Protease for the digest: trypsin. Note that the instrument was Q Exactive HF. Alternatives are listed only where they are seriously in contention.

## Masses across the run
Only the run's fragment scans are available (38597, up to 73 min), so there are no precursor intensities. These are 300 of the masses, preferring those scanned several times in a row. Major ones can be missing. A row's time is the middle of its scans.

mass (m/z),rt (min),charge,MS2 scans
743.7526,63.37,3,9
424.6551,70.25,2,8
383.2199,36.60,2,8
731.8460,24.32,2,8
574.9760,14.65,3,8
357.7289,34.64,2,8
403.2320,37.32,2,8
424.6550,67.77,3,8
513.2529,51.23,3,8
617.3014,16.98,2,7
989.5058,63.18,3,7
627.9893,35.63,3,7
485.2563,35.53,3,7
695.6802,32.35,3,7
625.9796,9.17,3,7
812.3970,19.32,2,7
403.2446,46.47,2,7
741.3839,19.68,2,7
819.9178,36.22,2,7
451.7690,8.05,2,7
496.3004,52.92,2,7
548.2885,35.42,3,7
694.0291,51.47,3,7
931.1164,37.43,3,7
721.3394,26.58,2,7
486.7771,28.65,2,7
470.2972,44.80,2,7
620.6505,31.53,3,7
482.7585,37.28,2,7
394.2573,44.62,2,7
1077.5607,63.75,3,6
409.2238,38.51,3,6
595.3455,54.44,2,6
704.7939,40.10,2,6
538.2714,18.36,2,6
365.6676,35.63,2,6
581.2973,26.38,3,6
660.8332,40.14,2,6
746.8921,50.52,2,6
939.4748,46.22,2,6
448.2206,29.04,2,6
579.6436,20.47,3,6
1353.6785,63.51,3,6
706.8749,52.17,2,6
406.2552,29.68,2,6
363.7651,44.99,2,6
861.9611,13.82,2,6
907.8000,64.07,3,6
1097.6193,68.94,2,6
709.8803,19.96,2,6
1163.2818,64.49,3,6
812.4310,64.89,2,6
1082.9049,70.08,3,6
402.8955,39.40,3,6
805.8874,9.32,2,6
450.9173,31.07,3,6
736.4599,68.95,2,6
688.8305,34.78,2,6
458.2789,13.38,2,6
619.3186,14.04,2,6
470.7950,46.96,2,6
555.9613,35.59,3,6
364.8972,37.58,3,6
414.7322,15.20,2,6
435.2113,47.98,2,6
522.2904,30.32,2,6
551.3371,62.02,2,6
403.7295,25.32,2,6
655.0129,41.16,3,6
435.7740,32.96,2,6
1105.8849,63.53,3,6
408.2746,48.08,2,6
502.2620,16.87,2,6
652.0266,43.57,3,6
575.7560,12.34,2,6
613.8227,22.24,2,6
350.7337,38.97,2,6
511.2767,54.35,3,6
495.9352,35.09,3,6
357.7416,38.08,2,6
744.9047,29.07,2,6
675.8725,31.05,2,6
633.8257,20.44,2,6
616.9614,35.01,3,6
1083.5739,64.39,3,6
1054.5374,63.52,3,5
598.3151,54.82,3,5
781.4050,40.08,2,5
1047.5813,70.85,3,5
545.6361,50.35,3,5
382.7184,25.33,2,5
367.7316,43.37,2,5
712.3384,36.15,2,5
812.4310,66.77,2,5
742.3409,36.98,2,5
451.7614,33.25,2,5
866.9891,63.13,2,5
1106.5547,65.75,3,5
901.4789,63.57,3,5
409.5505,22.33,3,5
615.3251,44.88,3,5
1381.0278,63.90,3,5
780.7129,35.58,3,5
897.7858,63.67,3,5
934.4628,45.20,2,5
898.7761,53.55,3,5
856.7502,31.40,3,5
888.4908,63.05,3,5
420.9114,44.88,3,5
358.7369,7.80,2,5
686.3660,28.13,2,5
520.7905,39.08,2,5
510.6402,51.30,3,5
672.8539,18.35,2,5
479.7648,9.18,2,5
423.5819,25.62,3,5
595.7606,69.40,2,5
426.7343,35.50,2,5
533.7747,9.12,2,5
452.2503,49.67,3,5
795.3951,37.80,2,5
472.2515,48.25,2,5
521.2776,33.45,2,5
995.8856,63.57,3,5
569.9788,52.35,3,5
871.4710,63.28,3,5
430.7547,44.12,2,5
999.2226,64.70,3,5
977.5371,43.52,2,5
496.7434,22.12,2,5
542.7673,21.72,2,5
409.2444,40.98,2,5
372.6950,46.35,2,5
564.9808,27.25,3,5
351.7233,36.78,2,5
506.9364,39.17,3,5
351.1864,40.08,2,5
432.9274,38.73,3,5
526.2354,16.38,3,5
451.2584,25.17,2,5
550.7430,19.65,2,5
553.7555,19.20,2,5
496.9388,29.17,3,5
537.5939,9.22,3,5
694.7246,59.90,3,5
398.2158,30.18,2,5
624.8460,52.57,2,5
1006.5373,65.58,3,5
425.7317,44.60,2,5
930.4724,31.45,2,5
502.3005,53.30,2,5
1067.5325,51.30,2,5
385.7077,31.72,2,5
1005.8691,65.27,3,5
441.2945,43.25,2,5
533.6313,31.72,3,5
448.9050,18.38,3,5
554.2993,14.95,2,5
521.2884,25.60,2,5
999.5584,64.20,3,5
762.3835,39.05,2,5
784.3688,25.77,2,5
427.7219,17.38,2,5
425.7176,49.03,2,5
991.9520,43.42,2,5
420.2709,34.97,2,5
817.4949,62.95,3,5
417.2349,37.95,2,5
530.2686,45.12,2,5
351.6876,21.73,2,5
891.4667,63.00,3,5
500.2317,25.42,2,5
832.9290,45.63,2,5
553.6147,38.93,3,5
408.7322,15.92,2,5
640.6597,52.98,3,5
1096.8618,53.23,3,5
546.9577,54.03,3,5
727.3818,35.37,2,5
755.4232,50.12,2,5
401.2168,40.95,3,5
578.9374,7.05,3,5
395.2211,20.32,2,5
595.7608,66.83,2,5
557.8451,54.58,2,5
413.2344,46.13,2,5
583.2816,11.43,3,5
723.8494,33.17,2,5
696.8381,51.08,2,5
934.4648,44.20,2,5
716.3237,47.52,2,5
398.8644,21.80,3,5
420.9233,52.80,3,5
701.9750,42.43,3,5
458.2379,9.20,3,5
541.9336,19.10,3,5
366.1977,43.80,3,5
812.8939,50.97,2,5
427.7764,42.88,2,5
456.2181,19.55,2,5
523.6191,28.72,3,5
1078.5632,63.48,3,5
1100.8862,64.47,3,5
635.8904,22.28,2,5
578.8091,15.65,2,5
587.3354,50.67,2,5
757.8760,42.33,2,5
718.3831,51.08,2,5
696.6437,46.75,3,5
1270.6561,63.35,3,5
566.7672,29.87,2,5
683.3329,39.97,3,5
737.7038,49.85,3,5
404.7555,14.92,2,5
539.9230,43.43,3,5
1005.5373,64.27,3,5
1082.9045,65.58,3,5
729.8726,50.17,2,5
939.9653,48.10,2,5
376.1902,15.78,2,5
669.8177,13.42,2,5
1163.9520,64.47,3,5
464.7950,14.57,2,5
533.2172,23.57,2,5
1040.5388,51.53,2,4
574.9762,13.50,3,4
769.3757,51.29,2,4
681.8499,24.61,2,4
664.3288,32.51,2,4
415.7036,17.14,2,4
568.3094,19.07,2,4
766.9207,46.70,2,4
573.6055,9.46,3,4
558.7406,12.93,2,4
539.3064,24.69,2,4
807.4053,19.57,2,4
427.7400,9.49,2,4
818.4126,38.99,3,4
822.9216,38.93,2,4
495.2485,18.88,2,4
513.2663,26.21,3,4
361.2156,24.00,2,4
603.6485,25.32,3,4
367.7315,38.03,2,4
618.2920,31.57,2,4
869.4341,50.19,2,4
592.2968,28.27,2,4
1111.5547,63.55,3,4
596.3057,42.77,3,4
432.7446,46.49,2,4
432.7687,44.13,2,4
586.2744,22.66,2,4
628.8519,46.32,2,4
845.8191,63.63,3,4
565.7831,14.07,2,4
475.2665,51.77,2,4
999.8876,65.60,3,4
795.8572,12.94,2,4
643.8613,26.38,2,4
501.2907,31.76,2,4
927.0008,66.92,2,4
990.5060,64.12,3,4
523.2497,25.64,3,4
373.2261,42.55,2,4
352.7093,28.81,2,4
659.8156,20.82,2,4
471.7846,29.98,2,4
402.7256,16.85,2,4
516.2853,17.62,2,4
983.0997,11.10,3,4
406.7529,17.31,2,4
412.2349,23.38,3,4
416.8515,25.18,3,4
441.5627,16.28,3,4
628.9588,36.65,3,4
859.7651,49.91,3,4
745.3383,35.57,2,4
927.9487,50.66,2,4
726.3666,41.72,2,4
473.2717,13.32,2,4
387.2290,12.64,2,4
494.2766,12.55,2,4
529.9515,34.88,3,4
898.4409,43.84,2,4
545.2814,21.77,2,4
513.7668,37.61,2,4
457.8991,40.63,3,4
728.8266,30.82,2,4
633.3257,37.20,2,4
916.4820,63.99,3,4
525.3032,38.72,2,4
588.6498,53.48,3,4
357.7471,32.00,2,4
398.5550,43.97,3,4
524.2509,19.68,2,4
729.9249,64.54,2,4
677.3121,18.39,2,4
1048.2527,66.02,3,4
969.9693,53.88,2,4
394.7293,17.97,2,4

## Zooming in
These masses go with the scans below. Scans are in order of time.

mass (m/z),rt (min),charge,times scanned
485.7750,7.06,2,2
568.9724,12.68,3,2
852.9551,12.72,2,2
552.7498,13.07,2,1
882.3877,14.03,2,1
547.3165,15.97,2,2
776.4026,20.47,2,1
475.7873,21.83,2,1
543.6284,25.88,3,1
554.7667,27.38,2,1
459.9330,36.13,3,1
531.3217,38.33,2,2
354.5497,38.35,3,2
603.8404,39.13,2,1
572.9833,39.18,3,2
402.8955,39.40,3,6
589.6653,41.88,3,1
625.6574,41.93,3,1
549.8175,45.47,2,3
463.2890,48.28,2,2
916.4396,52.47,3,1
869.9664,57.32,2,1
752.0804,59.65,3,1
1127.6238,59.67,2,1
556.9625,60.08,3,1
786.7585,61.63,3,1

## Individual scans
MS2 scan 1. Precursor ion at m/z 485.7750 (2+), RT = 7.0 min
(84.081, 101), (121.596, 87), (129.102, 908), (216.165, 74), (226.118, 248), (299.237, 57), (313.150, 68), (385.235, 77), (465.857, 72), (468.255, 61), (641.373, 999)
Marked peaks: 84.081 imm K-NH3, 313.150 b3-NH3, 641.373 y6
Possible identities:
  KSNANALPR, low

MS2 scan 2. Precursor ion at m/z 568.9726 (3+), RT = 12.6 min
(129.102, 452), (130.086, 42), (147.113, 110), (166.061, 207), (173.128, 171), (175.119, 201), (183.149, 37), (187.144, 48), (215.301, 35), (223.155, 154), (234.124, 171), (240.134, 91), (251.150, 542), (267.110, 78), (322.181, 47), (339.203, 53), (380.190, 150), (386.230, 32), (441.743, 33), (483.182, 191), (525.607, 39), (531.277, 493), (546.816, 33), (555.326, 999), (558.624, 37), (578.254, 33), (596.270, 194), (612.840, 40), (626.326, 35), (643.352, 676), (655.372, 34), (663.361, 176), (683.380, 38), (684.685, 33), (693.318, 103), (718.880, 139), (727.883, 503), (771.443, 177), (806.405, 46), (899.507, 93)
Marked peaks: 175.119 y1, 223.155 a2, 251.150 b2, 267.110 int(HE), 322.181 y5++, 339.203 int(PLQ), 380.190 b3, 386.230 y6++, 441.743 y7-NH3++, 483.182 int(HETD), 531.277 y13+++, 546.816 y9-NH3++, 555.326 y9++, 578.254 b5-H2O, 596.270 b5, 612.840 y10++, 626.326 y5-NH3, 643.352 y5, 663.361 y11++, 693.318 b6, 718.880 y12-H2O++, 727.883 y12++, 771.443 y6, 806.405 b7, 899.507 y7
Possible identities:
  LHETDPLQKPKQDR, high

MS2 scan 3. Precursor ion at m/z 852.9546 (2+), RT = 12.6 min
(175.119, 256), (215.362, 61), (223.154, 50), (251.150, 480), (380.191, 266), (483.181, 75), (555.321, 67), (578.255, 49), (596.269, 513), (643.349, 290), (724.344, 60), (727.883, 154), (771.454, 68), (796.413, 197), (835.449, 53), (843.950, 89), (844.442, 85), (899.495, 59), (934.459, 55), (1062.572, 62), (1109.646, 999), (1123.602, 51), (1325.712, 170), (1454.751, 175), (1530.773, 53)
Same neutral mass as scan 2, in a different charge state and at about the same time. The peaks in common include that scan's b3, b5, y1, y5, y6, y7, y9++ and y12++.
Marked peaks: 175.119 y1, 223.154 a2, 251.150 b2, 380.191 b3, 483.181 int(HETD), 555.321 y9++, 578.255 b5-H2O, 596.269 b5, 643.349 y5, 727.883 y12++, 771.454 y6, 796.413 y13++, 843.950 precursor-H2O++, 844.442 precursor-NH3++, 899.495 y7, 934.459 b8, 1062.572 b9, 1109.646 y9, 1325.712 y11, 1454.751 y12, 1530.773 b13
Possible identities:
  LHETDPLQKPKQDR, high

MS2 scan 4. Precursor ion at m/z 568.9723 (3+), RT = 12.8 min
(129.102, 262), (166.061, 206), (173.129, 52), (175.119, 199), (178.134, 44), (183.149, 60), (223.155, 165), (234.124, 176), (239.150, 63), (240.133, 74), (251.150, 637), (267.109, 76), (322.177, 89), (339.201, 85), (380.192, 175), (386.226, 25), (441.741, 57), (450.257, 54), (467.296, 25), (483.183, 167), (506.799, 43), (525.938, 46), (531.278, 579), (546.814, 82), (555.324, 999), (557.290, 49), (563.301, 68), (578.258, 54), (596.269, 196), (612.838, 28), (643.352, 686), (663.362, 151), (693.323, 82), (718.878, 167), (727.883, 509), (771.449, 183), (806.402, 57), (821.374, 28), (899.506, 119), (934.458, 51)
The same neutral mass as scan 3, in a different charge state and at about the same time. Recurring here: scan 3's b5, b8, y1, y5, y6, y7, y9++ and y12++.
Marked peaks: 175.119 y1, 223.155 a2, 251.150 b2, 267.109 int(HE), 322.177 y5++, 339.201 int(PLQ), 380.192 b3, 386.226 y6++, 441.741 y7-NH3++, 450.257 y7++, 467.296 int(PLQK), 483.183 int(HETD), 506.799 y8++, 531.278 y13+++, 546.814 y9-NH3++, 555.324 y9++, 563.301 precursor-NH3+++, 578.258 b5-H2O, 596.269 b5, 612.838 y10++, 643.352 y5, 663.362 y11++, 693.323 b6, 718.878 y12-H2O++, 727.883 y12++, 771.449 y6, 806.402 b7, 899.506 y7, 934.458 b8
Possible identities:
  LHETDPLQKPKQDR, high

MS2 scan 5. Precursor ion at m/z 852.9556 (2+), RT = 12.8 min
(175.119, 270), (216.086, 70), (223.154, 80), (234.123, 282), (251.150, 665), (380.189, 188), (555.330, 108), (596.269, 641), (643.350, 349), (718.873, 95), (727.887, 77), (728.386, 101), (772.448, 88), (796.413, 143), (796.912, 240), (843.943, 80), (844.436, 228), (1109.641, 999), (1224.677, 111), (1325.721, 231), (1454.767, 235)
Same neutral mass as scan 2, at another charge and at about the same time. The peaks in common include scan 2's b2, b3, b5, y1, y5, y9++ and y12++.
Marked peaks: 175.119 y1, 223.154 a2, 251.150 b2, 380.189 b3, 555.330 y9++, 596.269 b5, 643.350 y5, 718.873 y12-H2O++, 727.887 y12++, 728.386 y12++ iso1, 796.413 y13++, 796.912 y13++ iso1, 843.943 precursor-H2O++, 844.436 precursor-NH3++, 1109.641 y9, 1224.677 y10, 1325.721 y11, 1454.767 y12
Possible identities:
  LHETDPLQKPKQDR, high

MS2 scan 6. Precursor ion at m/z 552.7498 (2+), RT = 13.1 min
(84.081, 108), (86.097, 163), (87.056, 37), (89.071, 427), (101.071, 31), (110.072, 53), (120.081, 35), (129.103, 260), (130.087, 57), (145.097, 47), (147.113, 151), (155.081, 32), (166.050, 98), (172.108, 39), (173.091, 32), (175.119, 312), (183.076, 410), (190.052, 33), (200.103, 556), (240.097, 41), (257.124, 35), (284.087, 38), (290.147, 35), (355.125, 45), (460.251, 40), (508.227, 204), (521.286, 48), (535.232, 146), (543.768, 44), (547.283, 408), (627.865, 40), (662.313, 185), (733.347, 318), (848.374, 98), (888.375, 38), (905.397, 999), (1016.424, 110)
Marked peaks: 86.097 imm L/I, 101.071 imm Q, 172.108 a2, 175.119 y1, 183.076 b2-NH3, 200.103 b2, 240.097 b3-NH3, 257.124 b3, 290.147 y2, 355.125 b4-NH3, 460.251 y4, 508.227 y10-H2O++, 547.283 y5, 662.313 y6, 733.347 y7, 848.374 y8, 888.375 y9-NH3, 905.397 y9, 1016.424 y10-NH3
Possible identities:
  AQGDADSGLDR, high

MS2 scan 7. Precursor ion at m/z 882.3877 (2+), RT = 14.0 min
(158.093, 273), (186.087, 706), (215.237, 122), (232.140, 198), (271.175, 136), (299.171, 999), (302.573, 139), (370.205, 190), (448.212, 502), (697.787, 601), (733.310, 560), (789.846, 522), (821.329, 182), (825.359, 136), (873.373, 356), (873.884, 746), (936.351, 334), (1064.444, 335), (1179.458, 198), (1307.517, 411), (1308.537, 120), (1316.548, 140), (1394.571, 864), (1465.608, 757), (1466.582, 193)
Marked peaks: 158.093 a2, 186.087 b2, 232.140 y2, 271.175 a3, 299.171 b3, 370.205 b4, 448.212 y4, 697.787 y13++, 733.310 y14++, 789.846 y15++, 821.329 y7, 825.359 y16++, 873.373 precursor-H2O++, 873.884 precursor-NH3++, 936.351 y8, 1064.444 y9, 1179.458 y10, 1307.517 y12, 1316.548 b13, 1394.571 y13, 1465.608 y14
Possible identities:
  NALASGADKDEEDSEGR, high

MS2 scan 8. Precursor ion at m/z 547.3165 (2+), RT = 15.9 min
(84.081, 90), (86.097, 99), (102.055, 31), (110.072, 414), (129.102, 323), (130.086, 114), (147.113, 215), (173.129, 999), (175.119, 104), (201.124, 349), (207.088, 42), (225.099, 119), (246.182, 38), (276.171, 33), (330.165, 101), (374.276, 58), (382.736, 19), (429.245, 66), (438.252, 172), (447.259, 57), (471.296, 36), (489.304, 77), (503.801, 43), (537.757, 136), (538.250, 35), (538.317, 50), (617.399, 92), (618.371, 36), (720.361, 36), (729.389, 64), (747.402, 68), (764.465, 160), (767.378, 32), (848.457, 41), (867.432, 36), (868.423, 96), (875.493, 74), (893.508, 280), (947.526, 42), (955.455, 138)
Marked peaks: 84.081 imm K-NH3, 86.097 imm L/I, 102.055 imm E, 129.102 y1-H2O, 130.086 y1-NH3, 147.113 y1, 173.129 a2, 201.124 b2, 246.182 y2, 276.171 int(FK), 330.165 b3, 374.276 y3, 382.736 y6++, 438.252 y7-H2O++, 447.259 y7++, 471.296 y4-H2O, 489.304 y4, 503.801 y8++, 538.317 precursor-H2O++, 617.399 y5, 720.361 b6, 764.465 y6, 848.457 b7, 875.493 y7-H2O, 893.508 y7, 947.526 b8
Possible identities:
  SIEFKDKVK, high

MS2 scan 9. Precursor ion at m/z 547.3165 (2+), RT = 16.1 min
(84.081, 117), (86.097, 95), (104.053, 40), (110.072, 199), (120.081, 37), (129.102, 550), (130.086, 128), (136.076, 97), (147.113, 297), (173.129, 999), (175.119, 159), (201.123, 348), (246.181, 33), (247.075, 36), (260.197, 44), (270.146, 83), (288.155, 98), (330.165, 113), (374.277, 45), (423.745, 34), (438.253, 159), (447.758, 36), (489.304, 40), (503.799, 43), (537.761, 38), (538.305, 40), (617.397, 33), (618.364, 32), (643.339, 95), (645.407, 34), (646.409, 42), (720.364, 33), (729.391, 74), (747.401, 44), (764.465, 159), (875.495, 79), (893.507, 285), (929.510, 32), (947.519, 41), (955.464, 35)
The same precursor as scan 8 and at about the same time. The peaks in common include scan 8's y1, y2, y3, y4, y5, y6, y7 and y8++.
Marked peaks: 84.081 imm K-NH3, 86.097 imm L/I, 120.081 imm F, 129.102 y1-H2O, 130.086 y1-NH3, 147.113 y1, 173.129 a2, 201.123 b2, 246.181 y2, 330.165 b3, 374.277 y3, 438.253 y7-H2O++, 489.304 y4, 503.799 y8++, 538.305 precursor-H2O++, 617.397 y5, 764.465 y6, 875.495 y7-H2O, 893.507 y7, 929.510 b8-H2O, 947.519 b8
Possible identities:
  SIEFKDKVK, high

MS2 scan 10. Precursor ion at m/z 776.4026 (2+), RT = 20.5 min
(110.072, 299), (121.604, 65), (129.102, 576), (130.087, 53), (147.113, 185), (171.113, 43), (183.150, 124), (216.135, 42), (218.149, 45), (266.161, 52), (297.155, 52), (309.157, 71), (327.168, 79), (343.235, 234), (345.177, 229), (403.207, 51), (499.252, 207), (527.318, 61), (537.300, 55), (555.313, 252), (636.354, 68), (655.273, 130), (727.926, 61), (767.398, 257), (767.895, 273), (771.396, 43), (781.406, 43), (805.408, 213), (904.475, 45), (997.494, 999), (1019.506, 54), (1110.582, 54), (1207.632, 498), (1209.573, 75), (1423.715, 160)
Marked peaks: 129.102 y1-H2O, 130.087 y1-NH3, 147.113 y1, 216.135 b2, 327.168 b3-H2O, 343.235 y3, 345.177 b3, 499.252 y9++, 527.318 a5, 537.300 b5-H2O, 555.313 b5, 655.273 int(PEANNE), 767.398 precursor-H2O++, 767.895 precursor-NH3++, 771.396 y7, 781.406 b7, 997.494 y9, 1110.582 y10, 1207.632 y11, 1209.573 b11, 1423.715 y13
Possible identities:
  KSEPIPEANNEPVK, high

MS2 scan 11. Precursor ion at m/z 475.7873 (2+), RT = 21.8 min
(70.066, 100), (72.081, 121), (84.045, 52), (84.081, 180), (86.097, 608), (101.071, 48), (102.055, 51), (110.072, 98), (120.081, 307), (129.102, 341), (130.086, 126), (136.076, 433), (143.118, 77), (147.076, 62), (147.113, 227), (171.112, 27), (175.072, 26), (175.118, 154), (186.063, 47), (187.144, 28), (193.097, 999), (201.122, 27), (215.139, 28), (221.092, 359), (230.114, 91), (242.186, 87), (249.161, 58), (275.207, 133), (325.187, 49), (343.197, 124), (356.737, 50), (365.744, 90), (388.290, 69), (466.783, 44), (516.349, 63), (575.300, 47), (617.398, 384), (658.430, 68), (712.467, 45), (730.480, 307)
Marked peaks: 84.045 imm Q-NH3, 84.081 imm K-NH3, 86.097 imm L/I, 101.071 imm Q, 129.102 y1-H2O, 130.086 y1-NH3, 136.076 imm Y, 147.113 y1, 187.144 int(LT-CO), 193.097 a2, 215.139 int(LT), 221.092 b2, 230.114 int(TQ), 242.186 int(LK), 275.207 y2, 325.187 int(LTQ-H2O), 343.197 int(LTQ), 356.737 y6-H2O++, 365.744 y6++, 388.290 y3, 466.783 precursor-H2O++, 516.349 y4, 617.398 y5, 712.467 y6-H2O, 730.480 y6
Possible identities:
  GYLTQLKK, high

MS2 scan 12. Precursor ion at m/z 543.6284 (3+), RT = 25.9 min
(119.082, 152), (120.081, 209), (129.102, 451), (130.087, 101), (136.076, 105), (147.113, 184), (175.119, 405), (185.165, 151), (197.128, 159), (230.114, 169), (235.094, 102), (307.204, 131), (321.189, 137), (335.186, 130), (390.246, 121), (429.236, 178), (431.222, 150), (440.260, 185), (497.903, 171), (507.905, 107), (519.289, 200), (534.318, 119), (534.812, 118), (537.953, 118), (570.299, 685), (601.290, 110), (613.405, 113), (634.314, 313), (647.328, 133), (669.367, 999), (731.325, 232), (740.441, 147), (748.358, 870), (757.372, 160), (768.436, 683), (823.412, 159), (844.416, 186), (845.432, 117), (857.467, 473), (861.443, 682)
Marked peaks: 175.119 y1, 335.186 b6++, 390.246 y3, 431.222 y7++, 519.289 y4, 537.953 precursor-NH3+++, 570.299 b5, 634.314 y5, 669.367 b6, 731.325 y6-NH3, 740.441 a7, 748.358 y6, 768.436 b7, 844.416 y7-NH3, 861.443 y7
Possible identities:
  QRGIDVVLNDESKR, high

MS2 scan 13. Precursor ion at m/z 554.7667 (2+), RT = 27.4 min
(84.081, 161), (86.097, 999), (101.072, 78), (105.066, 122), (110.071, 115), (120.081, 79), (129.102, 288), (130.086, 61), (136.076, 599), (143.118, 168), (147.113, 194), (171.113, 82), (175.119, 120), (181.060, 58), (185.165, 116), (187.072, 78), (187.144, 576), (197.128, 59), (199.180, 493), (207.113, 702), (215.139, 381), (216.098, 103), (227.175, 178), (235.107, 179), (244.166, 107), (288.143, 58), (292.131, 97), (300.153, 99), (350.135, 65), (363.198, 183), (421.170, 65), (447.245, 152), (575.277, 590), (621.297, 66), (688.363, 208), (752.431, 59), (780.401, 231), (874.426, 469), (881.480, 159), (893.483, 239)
Marked peaks: 86.097 imm L/I, 136.076 imm Y, 175.119 y1, 187.072 int(GE), 207.113 a2, 235.107 b2, 288.143 y5++, 292.131 b3, 300.153 int(GEL), 350.135 int(YGE), 363.198 y3, 421.170 b4, 575.277 y5, 688.363 y6, 874.426 y8
Possible identities:
  AYGELPDSTR, high

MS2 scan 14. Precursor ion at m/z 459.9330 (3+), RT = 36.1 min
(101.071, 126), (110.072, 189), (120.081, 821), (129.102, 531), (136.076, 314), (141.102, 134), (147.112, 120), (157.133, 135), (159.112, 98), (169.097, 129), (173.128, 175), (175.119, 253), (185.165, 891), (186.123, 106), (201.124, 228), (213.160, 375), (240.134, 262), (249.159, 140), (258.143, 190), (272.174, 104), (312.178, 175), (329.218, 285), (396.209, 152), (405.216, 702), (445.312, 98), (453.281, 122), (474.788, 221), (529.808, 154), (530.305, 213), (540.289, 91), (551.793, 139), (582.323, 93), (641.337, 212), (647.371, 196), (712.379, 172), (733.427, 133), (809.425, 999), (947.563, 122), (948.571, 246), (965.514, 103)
Marked peaks: 110.072 imm H, 141.102 int(PA-CO), 169.097 int(PA), 173.128 int(IS-CO), 175.119 y1, 185.165 a2, 201.124 int(IS), 213.160 b2, 240.134 int(ISG-H2O), 258.143 int(ISG), 312.178 y2, 396.209 y7-H2O++, 405.216 y7++, 540.289 y4, 641.337 y5, 712.379 y6, 809.425 y7, 965.514 y9
Possible identities:
  LVISGVPATVEHR, high

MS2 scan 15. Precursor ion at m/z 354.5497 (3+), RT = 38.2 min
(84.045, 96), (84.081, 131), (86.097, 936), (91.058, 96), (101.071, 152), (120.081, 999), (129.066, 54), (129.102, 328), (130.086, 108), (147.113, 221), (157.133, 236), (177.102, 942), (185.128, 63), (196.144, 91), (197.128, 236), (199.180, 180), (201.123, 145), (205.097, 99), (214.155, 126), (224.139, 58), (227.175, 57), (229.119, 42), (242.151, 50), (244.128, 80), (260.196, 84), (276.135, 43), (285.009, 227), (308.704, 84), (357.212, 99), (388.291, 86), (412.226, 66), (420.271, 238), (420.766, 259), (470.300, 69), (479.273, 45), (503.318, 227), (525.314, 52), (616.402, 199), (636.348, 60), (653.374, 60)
Marked peaks: 84.045 imm Q-NH3, 84.081 imm K-NH3, 86.097 imm L/I, 101.071 imm Q, 120.081 imm F, 129.102 y1-H2O, 130.086 y1-NH3, 147.113 y1, 177.102 a2, 199.180 int(II-CO), 201.123 int(ID-CO), 205.097 b2, 214.155 int(QI-CO), 227.175 int(II), 229.119 int(ID), 242.151 int(QI), 276.135 int(FQ), 308.704 y5++, 357.212 int(DK(+14.02)V), 388.291 y3, 420.271 y7-H2O++, 420.766 y7-NH3++, 470.300 int(IDK(+14.02)V), 503.318 y4, 616.402 y5
Possible identities:
  GFQIIDK(+14.02)VK, low
  GFQIID(+14.02)KVK, very low
Too few site-determining ions to place the modification firmly.

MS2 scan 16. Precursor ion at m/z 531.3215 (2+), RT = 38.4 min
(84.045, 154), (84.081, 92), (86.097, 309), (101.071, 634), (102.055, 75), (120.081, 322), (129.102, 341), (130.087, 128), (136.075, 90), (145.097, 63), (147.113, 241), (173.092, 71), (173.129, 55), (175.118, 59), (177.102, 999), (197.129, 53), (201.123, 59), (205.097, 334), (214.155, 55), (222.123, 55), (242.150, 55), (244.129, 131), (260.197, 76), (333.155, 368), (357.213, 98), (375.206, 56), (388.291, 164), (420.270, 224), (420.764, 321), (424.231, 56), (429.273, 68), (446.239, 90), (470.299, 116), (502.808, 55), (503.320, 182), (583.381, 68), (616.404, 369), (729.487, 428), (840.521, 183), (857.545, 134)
Marked peaks: 84.045 imm Q-NH3, 84.081 imm K-NH3, 86.097 imm L/I, 101.071 imm Q, 120.081 imm F, 129.102 y1-H2O, 130.087 y1-NH3, 147.113 y1, 177.102 a2, 205.097 b2, 214.155 int(QI-CO), 242.150 int(QI), 333.155 b3, 357.213 int(DK(+14.02)V), 388.291 y3, 420.270 y7-H2O++, 420.764 y7-NH3++, 429.273 y7++, 446.239 b4, 470.299 int(IDK(+14.02)V), 502.808 y8++, 503.320 y4, 616.404 y5, 729.487 y6, 840.521 y7-NH3, 857.545 y7
Possible identities:
  GFQIIDK(+14.02)VK, low
  GFQIID(+14.02)KVK, very low
Too few site-determining ions to place the modification firmly.

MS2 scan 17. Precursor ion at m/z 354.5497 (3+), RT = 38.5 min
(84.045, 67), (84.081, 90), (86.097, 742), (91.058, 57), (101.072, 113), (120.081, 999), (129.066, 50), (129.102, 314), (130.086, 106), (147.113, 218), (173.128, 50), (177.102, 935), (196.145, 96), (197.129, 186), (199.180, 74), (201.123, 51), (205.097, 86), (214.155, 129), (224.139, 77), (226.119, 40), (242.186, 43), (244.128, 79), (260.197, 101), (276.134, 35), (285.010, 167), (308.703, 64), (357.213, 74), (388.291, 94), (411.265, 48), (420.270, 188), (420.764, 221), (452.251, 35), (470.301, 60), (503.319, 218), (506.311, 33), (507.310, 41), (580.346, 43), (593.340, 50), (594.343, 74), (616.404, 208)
Marked peaks: 84.045 imm Q-NH3, 84.081 imm K-NH3, 86.097 imm L/I, 101.072 imm Q, 120.081 imm F, 129.102 y1-H2O, 130.086 y1-NH3, 147.113 y1, 177.102 a2, 205.097 b2, 242.186 int(K(+14.02)V), 276.134 int(FQ), 308.703 y5++, 357.213 int(DK(+14.02)V), 388.291 y3, 420.270 y7-H2O++, 420.764 y7-NH3++, 503.319 y4, 616.404 y5
Possible identities:
  GFQIIDK(+14.02)VK, very low
  GFQIID(+14.02)KVK, very low
Too few site-determining ions to place the modification firmly.

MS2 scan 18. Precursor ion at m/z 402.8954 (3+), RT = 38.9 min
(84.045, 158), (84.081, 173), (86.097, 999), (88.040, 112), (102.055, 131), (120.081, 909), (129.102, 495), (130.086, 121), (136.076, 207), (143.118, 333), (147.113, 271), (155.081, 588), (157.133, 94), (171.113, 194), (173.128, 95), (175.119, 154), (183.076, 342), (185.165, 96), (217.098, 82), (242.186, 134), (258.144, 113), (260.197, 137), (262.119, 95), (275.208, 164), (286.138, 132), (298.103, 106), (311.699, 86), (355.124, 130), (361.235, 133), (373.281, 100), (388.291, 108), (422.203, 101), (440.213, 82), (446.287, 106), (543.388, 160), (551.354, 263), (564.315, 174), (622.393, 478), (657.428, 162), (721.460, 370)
Marked peaks: 84.045 imm E-H2O, 84.081 imm K-NH3, 86.097 imm L/I, 88.040 imm D, 102.055 a1, 129.102 y1-H2O, 130.086 y1-NH3, 136.076 imm Y, 143.118 int(GI-CO), 147.113 y1, 171.113 int(GI), 183.076 b2-H2O, 242.186 int(LK), 275.208 y2, 286.138 int(DGI), 298.103 b3-H2O, 311.699 y5++, 355.124 b4-H2O, 361.235 y6++, 388.291 y3, 446.287 y8++, 551.354 y4, 622.393 y5, 721.460 y6
Possible identities:
  EADGIVAYLKK, low
  EADGIVAYIKK, low
I/L variants: identical fragment masses.

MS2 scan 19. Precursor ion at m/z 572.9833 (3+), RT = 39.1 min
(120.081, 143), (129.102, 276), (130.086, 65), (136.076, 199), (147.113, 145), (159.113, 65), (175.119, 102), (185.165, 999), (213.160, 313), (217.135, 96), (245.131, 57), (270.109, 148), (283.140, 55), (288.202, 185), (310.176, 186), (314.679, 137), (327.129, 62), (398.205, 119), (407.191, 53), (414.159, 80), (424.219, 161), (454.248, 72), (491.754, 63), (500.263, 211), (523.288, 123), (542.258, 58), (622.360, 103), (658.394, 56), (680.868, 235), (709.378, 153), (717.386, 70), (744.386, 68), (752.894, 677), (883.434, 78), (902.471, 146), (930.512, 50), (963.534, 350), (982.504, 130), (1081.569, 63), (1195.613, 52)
Marked peaks: 129.102 y1-H2O, 130.086 y1-NH3, 136.076 imm Y, 147.113 y1, 185.165 a2, 213.160 b2, 217.135 int(MI-CO), 245.131 int(MI), 270.109 int(PGD), 310.176 y2, 327.129 int(GPGD), 398.205 int(PGDK), 407.191 y3-NH3, 424.219 y3, 491.754 b10++, 523.288 y4, 622.360 y5, 680.868 y12++, 709.378 y13++, 744.386 y14-NH3++, 752.894 y14++, 963.534 y8, 982.504 b10
Possible identities:
  VISGPGDKPMIVVNYK, high

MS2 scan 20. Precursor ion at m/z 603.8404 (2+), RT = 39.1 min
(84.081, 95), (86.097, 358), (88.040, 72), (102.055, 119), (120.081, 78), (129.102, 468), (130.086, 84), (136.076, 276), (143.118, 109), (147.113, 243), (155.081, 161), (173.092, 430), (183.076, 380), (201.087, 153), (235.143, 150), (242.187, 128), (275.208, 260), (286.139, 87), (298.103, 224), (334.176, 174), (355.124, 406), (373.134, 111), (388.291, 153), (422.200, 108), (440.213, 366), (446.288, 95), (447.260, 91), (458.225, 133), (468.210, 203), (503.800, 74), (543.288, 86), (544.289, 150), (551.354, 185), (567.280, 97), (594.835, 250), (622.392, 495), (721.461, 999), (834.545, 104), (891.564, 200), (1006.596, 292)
Marked peaks: 84.081 imm K-NH3, 86.097 imm L/I, 88.040 imm D, 102.055 a1, 129.102 y1-H2O, 130.086 y1-NH3, 136.076 imm Y, 147.113 y1, 173.092 a2, 183.076 b2-H2O, 201.087 b2, 242.187 int(LK), 275.208 y2, 286.139 int(DGI), 298.103 b3-H2O, 334.176 int(VAY), 355.124 b4-H2O, 373.134 b4, 388.291 y3, 446.288 y8++, 447.260 int(IVAY), 468.210 b5-H2O, 503.800 y9++, 551.354 y4, 567.280 b6-H2O, 594.835 precursor-H2O++, 622.392 y5, 721.461 y6, 834.545 y7, 891.564 y8, 1006.596 y9
Possible identities:
  EADGIVAYLKK, low
  EADGIVAYIKK, low
I/L variants: identical fragment masses.

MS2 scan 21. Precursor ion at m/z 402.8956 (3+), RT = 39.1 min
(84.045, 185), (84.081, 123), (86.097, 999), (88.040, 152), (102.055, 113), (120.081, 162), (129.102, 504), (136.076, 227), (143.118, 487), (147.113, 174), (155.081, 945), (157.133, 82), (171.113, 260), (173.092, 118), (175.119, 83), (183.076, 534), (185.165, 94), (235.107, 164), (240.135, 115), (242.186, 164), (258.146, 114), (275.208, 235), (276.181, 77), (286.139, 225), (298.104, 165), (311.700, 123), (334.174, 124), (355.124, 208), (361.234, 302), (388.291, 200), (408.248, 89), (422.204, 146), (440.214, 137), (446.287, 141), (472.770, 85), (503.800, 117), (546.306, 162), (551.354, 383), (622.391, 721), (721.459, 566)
Marked peaks: 84.045 imm E-H2O, 84.081 imm K-NH3, 86.097 imm L/I, 88.040 imm D, 102.055 a1, 129.102 y1-H2O, 136.076 imm Y, 143.118 int(GI-CO), 147.113 y1, 171.113 int(GI), 173.092 a2, 183.076 b2-H2O, 235.107 int(AY), 242.186 int(LK), 275.208 y2, 276.181 y4++, 286.139 int(DGI), 298.104 b3-H2O, 311.700 y5++, 334.174 int(VAY), 355.124 b4-H2O, 361.234 y6++, 388.291 y3, 446.287 y8++, 503.800 y9++, 551.354 y4, 622.391 y5, 721.459 y6
Possible identities:
  EADGIVAYLKK, low
  EADGIVAYIKK, low
I/L variants: identical fragment masses.

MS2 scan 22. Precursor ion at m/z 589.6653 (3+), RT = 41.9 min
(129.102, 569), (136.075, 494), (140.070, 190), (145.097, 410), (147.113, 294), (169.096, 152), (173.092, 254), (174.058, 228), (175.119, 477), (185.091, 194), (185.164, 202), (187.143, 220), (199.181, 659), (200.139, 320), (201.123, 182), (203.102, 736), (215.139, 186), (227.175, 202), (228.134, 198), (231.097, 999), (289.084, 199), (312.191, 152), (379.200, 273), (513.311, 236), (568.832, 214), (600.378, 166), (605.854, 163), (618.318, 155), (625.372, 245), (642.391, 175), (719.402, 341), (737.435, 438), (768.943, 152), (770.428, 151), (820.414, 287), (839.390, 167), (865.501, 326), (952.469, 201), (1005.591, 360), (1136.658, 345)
Marked peaks: 175.119 y1, 203.102 a2, 231.097 b2, 568.832 y10++, 600.378 y5, 625.372 y11++, 719.402 y13++, 737.435 y6, 768.943 y14++, 865.501 y7, 1136.658 y10
Possible identities:
  TEVSTIGTIQHVNLVR, high

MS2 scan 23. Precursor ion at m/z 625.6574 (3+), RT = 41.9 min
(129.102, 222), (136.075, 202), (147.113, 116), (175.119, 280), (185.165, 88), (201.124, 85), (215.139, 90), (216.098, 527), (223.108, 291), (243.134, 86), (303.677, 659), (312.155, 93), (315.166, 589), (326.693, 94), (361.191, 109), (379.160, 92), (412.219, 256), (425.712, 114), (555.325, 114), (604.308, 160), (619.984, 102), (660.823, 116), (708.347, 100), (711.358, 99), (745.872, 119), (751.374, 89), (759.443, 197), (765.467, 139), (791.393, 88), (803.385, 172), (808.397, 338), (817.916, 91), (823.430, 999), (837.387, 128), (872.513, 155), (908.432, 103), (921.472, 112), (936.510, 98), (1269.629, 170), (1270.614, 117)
Marked peaks: 175.119 y1, 303.677 y4++, 326.693 b6++, 361.191 y5++, 425.712 y6++, 555.325 b5, 619.984 precursor-NH3+++, 660.823 y10++, 745.872 y12++, 765.467 b7, 803.385 y13++, 1269.629 b11
Possible identities:
  LRDGLPLMEEDFRQR, high

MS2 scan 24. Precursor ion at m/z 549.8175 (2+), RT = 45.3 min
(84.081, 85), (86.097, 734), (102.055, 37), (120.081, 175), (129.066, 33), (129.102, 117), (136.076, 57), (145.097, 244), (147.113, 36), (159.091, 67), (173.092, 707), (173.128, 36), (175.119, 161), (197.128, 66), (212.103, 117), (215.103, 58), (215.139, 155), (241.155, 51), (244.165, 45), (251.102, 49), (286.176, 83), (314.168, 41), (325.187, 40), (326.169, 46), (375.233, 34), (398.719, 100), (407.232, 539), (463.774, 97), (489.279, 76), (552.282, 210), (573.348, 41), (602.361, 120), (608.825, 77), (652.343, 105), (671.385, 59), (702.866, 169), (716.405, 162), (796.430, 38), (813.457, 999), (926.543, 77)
Marked peaks: 86.097 imm L/I, 145.097 a2, 173.092 b2, 175.119 y1, 212.103 int(PN), 286.176 b3, 325.187 int(LPN), 375.233 y3, 398.719 y7-NH3++, 407.232 y7++, 463.774 y8++, 489.279 y4, 602.361 y5, 716.405 y6, 796.430 y7-NH3, 813.457 y7, 926.543 y8
Possible identities:
  TALPNLNSIR, low
  TALPNINSIR, low
I/L variants: identical fragment masses.

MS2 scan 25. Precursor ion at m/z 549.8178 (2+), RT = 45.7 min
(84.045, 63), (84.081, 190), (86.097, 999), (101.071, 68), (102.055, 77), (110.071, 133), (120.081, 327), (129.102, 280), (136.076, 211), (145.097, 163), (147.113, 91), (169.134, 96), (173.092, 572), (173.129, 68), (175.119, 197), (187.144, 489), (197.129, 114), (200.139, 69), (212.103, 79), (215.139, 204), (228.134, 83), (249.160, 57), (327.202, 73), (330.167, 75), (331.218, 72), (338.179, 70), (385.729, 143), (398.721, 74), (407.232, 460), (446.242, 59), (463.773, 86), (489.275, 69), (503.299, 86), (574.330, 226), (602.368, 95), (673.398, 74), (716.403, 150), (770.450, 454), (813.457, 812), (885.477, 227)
Marked peaks: 86.097 imm L/I, 145.097 a2, 173.092 b2, 175.119 y1, 200.139 int(NL-CO), 212.103 int(PN), 228.134 int(NL), 398.721 y7-NH3++, 407.232 y7++, 463.773 y8++, 489.275 y4, 602.368 y5, 716.403 y6, 813.457 y7
Possible identities:
  TALPNLNSIR, low
  TALPNINSIR, low
I/L variants: identical fragment masses.

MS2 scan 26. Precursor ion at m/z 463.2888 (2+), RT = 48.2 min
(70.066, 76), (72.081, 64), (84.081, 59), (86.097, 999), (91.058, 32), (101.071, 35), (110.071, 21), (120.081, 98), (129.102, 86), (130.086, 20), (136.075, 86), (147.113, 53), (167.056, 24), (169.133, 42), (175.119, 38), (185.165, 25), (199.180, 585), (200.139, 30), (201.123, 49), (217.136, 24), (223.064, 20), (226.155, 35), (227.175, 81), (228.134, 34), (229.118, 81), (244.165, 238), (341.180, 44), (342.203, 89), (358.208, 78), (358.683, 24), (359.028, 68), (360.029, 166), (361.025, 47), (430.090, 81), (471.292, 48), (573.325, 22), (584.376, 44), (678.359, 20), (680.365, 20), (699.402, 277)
Marked peaks: 70.066 imm P, 84.081 imm K-NH3, 86.097 imm L/I, 129.102 y1-H2O, 130.086 y1-NH3, 147.113 y1, 199.180 a2, 200.139 int(LN-CO), 201.123 int(ID-CO), 226.155 y2-H2O, 227.175 b2, 228.134 int(LN), 229.118 int(ID), 244.165 y2, 341.180 y3-NH3, 342.203 b3, 358.208 y3, 471.292 y4, 584.376 y5, 699.402 y6
Possible identities:
  LIDILNPK, high

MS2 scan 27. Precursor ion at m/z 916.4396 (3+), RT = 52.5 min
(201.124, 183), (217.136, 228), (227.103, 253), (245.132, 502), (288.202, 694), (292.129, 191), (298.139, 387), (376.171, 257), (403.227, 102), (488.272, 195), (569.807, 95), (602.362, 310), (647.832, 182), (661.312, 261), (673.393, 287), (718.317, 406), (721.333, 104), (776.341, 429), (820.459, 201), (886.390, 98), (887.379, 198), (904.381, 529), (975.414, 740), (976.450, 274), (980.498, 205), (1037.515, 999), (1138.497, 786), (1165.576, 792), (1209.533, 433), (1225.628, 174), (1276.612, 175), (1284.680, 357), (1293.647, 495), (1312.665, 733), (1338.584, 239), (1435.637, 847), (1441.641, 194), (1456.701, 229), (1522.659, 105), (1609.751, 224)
Marked peaks: 227.103 int(PE), 288.202 y2, 298.139 int(PEA), 403.227 y3, 488.272 b9++, 569.807 b10++, 647.832 b12-H2O++, 661.312 y5, 718.317 y12++, 776.341 y6, 886.390 y7-H2O, 887.379 y7-NH3, 1138.497 y9, 1209.533 y10, 1225.628 b11, 1312.665 b12, 1338.584 y11, 1435.637 y12, 1522.659 y13
Possible identities:
  LLRPGGYFAYSSPEAYAQDEEDLR, fairly high
Another precursor seems to contribute: LMMYQQGC(+57.02)FAGGTVLR/2 at m/z 916.44, with 245.132 b2, 376.171 b3, 602.362 y6, 673.393 y7, 820.459 y8, 980.498 y9, 1037.515 y10, 1165.576 y11, 1456.701 y13

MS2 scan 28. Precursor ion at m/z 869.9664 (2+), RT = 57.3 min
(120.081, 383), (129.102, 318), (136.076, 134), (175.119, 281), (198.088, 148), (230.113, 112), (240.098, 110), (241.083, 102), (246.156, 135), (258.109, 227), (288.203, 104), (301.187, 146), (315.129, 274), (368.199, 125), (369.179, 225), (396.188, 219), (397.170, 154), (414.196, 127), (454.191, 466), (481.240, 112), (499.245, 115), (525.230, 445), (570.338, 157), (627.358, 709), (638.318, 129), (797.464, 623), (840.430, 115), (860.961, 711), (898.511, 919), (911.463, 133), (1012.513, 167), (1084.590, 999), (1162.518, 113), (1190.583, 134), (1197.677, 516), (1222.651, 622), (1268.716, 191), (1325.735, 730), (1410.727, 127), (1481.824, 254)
Marked peaks: 175.119 y1, 230.113 a2, 240.098 b2-H2O, 241.083 b2-NH3, 246.156 y2, 258.109 b2, 315.129 b3, 396.188 b4-H2O, 397.170 b4-NH3, 414.196 b4, 454.191 b5-NH3, 525.230 b6-NH3, 570.338 y5, 627.358 y6, 638.318 b7-NH3, 797.464 y8, 860.961 precursor-H2O++, 898.511 y9, 1084.590 y10, 1197.677 y11, 1268.716 y12, 1325.735 y13, 1481.824 y15
Possible identities:
  QEGVGALWTGIGPNIAR, low
  QEGVGALWTGLGPNIAR, low
I/L variants: identical fragment masses.

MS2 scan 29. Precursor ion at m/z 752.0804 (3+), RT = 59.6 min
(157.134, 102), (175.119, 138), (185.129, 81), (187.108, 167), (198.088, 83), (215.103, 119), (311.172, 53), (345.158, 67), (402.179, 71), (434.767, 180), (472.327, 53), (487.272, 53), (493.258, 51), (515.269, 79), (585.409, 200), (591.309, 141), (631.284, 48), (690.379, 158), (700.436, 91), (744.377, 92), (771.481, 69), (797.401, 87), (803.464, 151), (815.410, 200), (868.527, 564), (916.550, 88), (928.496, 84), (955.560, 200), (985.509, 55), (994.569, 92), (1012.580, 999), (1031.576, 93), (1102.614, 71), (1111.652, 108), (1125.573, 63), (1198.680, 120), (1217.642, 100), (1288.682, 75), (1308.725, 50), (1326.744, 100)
Marked peaks: 157.134 a2, 175.119 y1, 185.129 b2, 187.108 int(SV), 345.158 b3, 402.179 b4, 434.767 y8++, 472.327 y4, 487.272 a5, 515.269 b5, 585.409 y5, 700.436 y6, 744.377 b8, 771.481 y7, 797.401 b9-H2O, 815.410 b9, 868.527 y8, 928.496 b10, 955.560 y9, 985.509 b11, 994.569 y10-H2O, 1012.580 y10, 1111.652 y11, 1125.573 b13-H2O, 1198.680 y12, 1308.725 y14-H2O, 1326.744 y14
Possible identities:
  ALC(+57.02)GLTAGAIGASVGSPADLALIR, high

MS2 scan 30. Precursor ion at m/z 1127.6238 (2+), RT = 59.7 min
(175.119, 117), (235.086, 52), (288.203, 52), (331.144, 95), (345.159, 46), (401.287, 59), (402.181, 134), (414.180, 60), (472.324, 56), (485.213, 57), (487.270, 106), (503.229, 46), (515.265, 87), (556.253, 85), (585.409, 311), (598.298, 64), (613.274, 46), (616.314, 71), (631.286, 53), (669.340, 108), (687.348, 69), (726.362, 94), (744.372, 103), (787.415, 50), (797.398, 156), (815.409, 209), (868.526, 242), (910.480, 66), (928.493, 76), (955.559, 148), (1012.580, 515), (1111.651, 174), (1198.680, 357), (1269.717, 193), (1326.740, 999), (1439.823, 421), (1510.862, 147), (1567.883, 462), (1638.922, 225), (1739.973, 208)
The same neutral mass as scan 29, in a different charge state and at about the same time. Recurring here: that scan's y4, y5, y8, y9, y10, y11, y12 and y14.
Marked peaks: 175.119 y1, 288.203 y2, 331.144 int(LC(+57.02)G), 345.159 b3, 401.287 y3, 402.181 b4, 472.324 y4, 487.270 a5, 515.265 b5, 585.409 y5, 598.298 b6-H2O, 616.314 b6, 669.340 b7-H2O, 687.348 b7, 726.362 b8-H2O, 744.372 b8, 787.415 a9, 797.398 b9-H2O, 815.409 b9, 868.526 y8, 910.480 b10-H2O, 928.493 b10, 955.559 y9, 1012.580 y10, 1111.651 y11, 1198.680 y12, 1269.717 y13, 1326.740 y14, 1439.823 y15, 1510.862 y16, 1567.883 y17, 1638.922 y18, 1739.973 y19
Possible identities:
  ALC(+57.02)GLTAGAIGASVGSPADLALIR, fairly high

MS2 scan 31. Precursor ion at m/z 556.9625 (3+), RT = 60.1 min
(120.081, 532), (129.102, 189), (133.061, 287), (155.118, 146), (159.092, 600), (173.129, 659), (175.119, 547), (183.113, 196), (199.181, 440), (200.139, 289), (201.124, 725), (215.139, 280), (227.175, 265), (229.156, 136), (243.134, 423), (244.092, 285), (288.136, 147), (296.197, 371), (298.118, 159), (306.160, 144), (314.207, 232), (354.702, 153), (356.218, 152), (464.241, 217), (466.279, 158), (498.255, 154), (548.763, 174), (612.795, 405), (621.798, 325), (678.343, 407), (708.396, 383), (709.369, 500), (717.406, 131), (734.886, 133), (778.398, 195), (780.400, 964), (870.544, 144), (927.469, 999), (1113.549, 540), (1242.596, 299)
Marked peaks: 120.081 imm F, 159.092 imm W, 173.129 a2, 175.119 y1, 183.113 b2-H2O, 199.181 int(LL-CO), 201.124 b2, 215.139 int(LE-CO), 227.175 int(LL), 243.134 int(LE), 244.092 int(NE), 296.197 b3-H2O, 314.207 b3, 356.218 int(LLE), 464.241 y7++, 466.279 y3, 548.763 y8-NH3++, 612.795 y9-H2O++, 621.798 y9++, 678.343 y10++, 709.369 y5, 734.886 y11++, 778.398 y12++, 780.400 y6, 927.469 y7, 1113.549 y8, 1242.596 y9
Possible identities:
  LSLLEWFANEYKR, high

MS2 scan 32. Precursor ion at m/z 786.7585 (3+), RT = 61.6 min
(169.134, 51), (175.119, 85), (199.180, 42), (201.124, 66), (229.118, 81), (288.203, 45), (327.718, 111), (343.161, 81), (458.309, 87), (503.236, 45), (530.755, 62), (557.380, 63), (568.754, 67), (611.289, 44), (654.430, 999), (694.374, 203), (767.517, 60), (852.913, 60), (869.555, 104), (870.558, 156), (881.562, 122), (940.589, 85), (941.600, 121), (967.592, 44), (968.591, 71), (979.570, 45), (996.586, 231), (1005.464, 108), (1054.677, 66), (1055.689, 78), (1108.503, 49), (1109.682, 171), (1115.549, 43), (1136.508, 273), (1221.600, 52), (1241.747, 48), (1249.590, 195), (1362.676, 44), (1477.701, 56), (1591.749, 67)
Marked peaks: 175.119 y1, 201.124 a2, 229.118 b2, 288.203 y2, 327.718 y6++, 343.161 int(LDN), 458.309 y4, 503.236 b8++, 557.380 y5, 568.754 b9++, 654.430 y6, 767.517 y7, 852.913 b14++, 881.562 y8, 979.570 y9-NH3, 996.586 y9, 1005.464 b8, 1109.682 y10, 1136.508 b9, 1221.600 a10, 1249.590 b10, 1362.676 b11, 1477.701 b12, 1591.749 b13
Possible identities:
  IDDEYRVNMILDNLPVAVLR, fairly high

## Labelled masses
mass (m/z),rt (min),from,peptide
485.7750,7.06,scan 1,KSNANALPR (uncertain)
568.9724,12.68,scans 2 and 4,LHETDPLQKPKQDR
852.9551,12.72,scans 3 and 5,LHETDPLQKPKQDR
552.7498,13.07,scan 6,AQGDADSGLDR
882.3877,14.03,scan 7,NALASGADKDEEDSEGR
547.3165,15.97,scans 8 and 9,SIEFKDKVK
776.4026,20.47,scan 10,KSEPIPEANNEPVK
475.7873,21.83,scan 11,GYLTQLKK
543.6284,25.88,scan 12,QRGIDVVLNDESKR
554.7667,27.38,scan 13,AYGELPDSTR
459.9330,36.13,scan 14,LVISGVPATVEHR
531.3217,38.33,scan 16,GFQIIDK(+14.02)VK (uncertain)
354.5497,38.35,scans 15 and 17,GFQIIDK(+14.02)VK (uncertain)
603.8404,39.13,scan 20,EADGIVAYLKK (I or L uncertain)
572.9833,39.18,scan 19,VISGPGDKPMIVVNYK
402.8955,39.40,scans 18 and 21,EADGIVAYLKK (I or L uncertain)
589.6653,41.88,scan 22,TEVSTIGTIQHVNLVR
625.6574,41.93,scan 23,LRDGLPLMEEDFRQR
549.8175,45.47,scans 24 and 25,TALPNLNSIR (I or L uncertain)
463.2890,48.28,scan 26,LIDILNPK
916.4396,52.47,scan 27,LLRPGGYFAYSSPEAYAQDEEDLR
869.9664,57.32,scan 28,QEGVGALWTGIGPNIAR (I or L uncertain)
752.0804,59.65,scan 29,ALC(+57.02)GLTAGAIGASVGSPADLALIR
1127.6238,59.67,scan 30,ALC(+57.02)GLTAGAIGASVGSPADLALIR
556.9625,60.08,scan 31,LSLLEWFANEYKR
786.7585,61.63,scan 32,IDDEYRVNMILDNLPVAVLR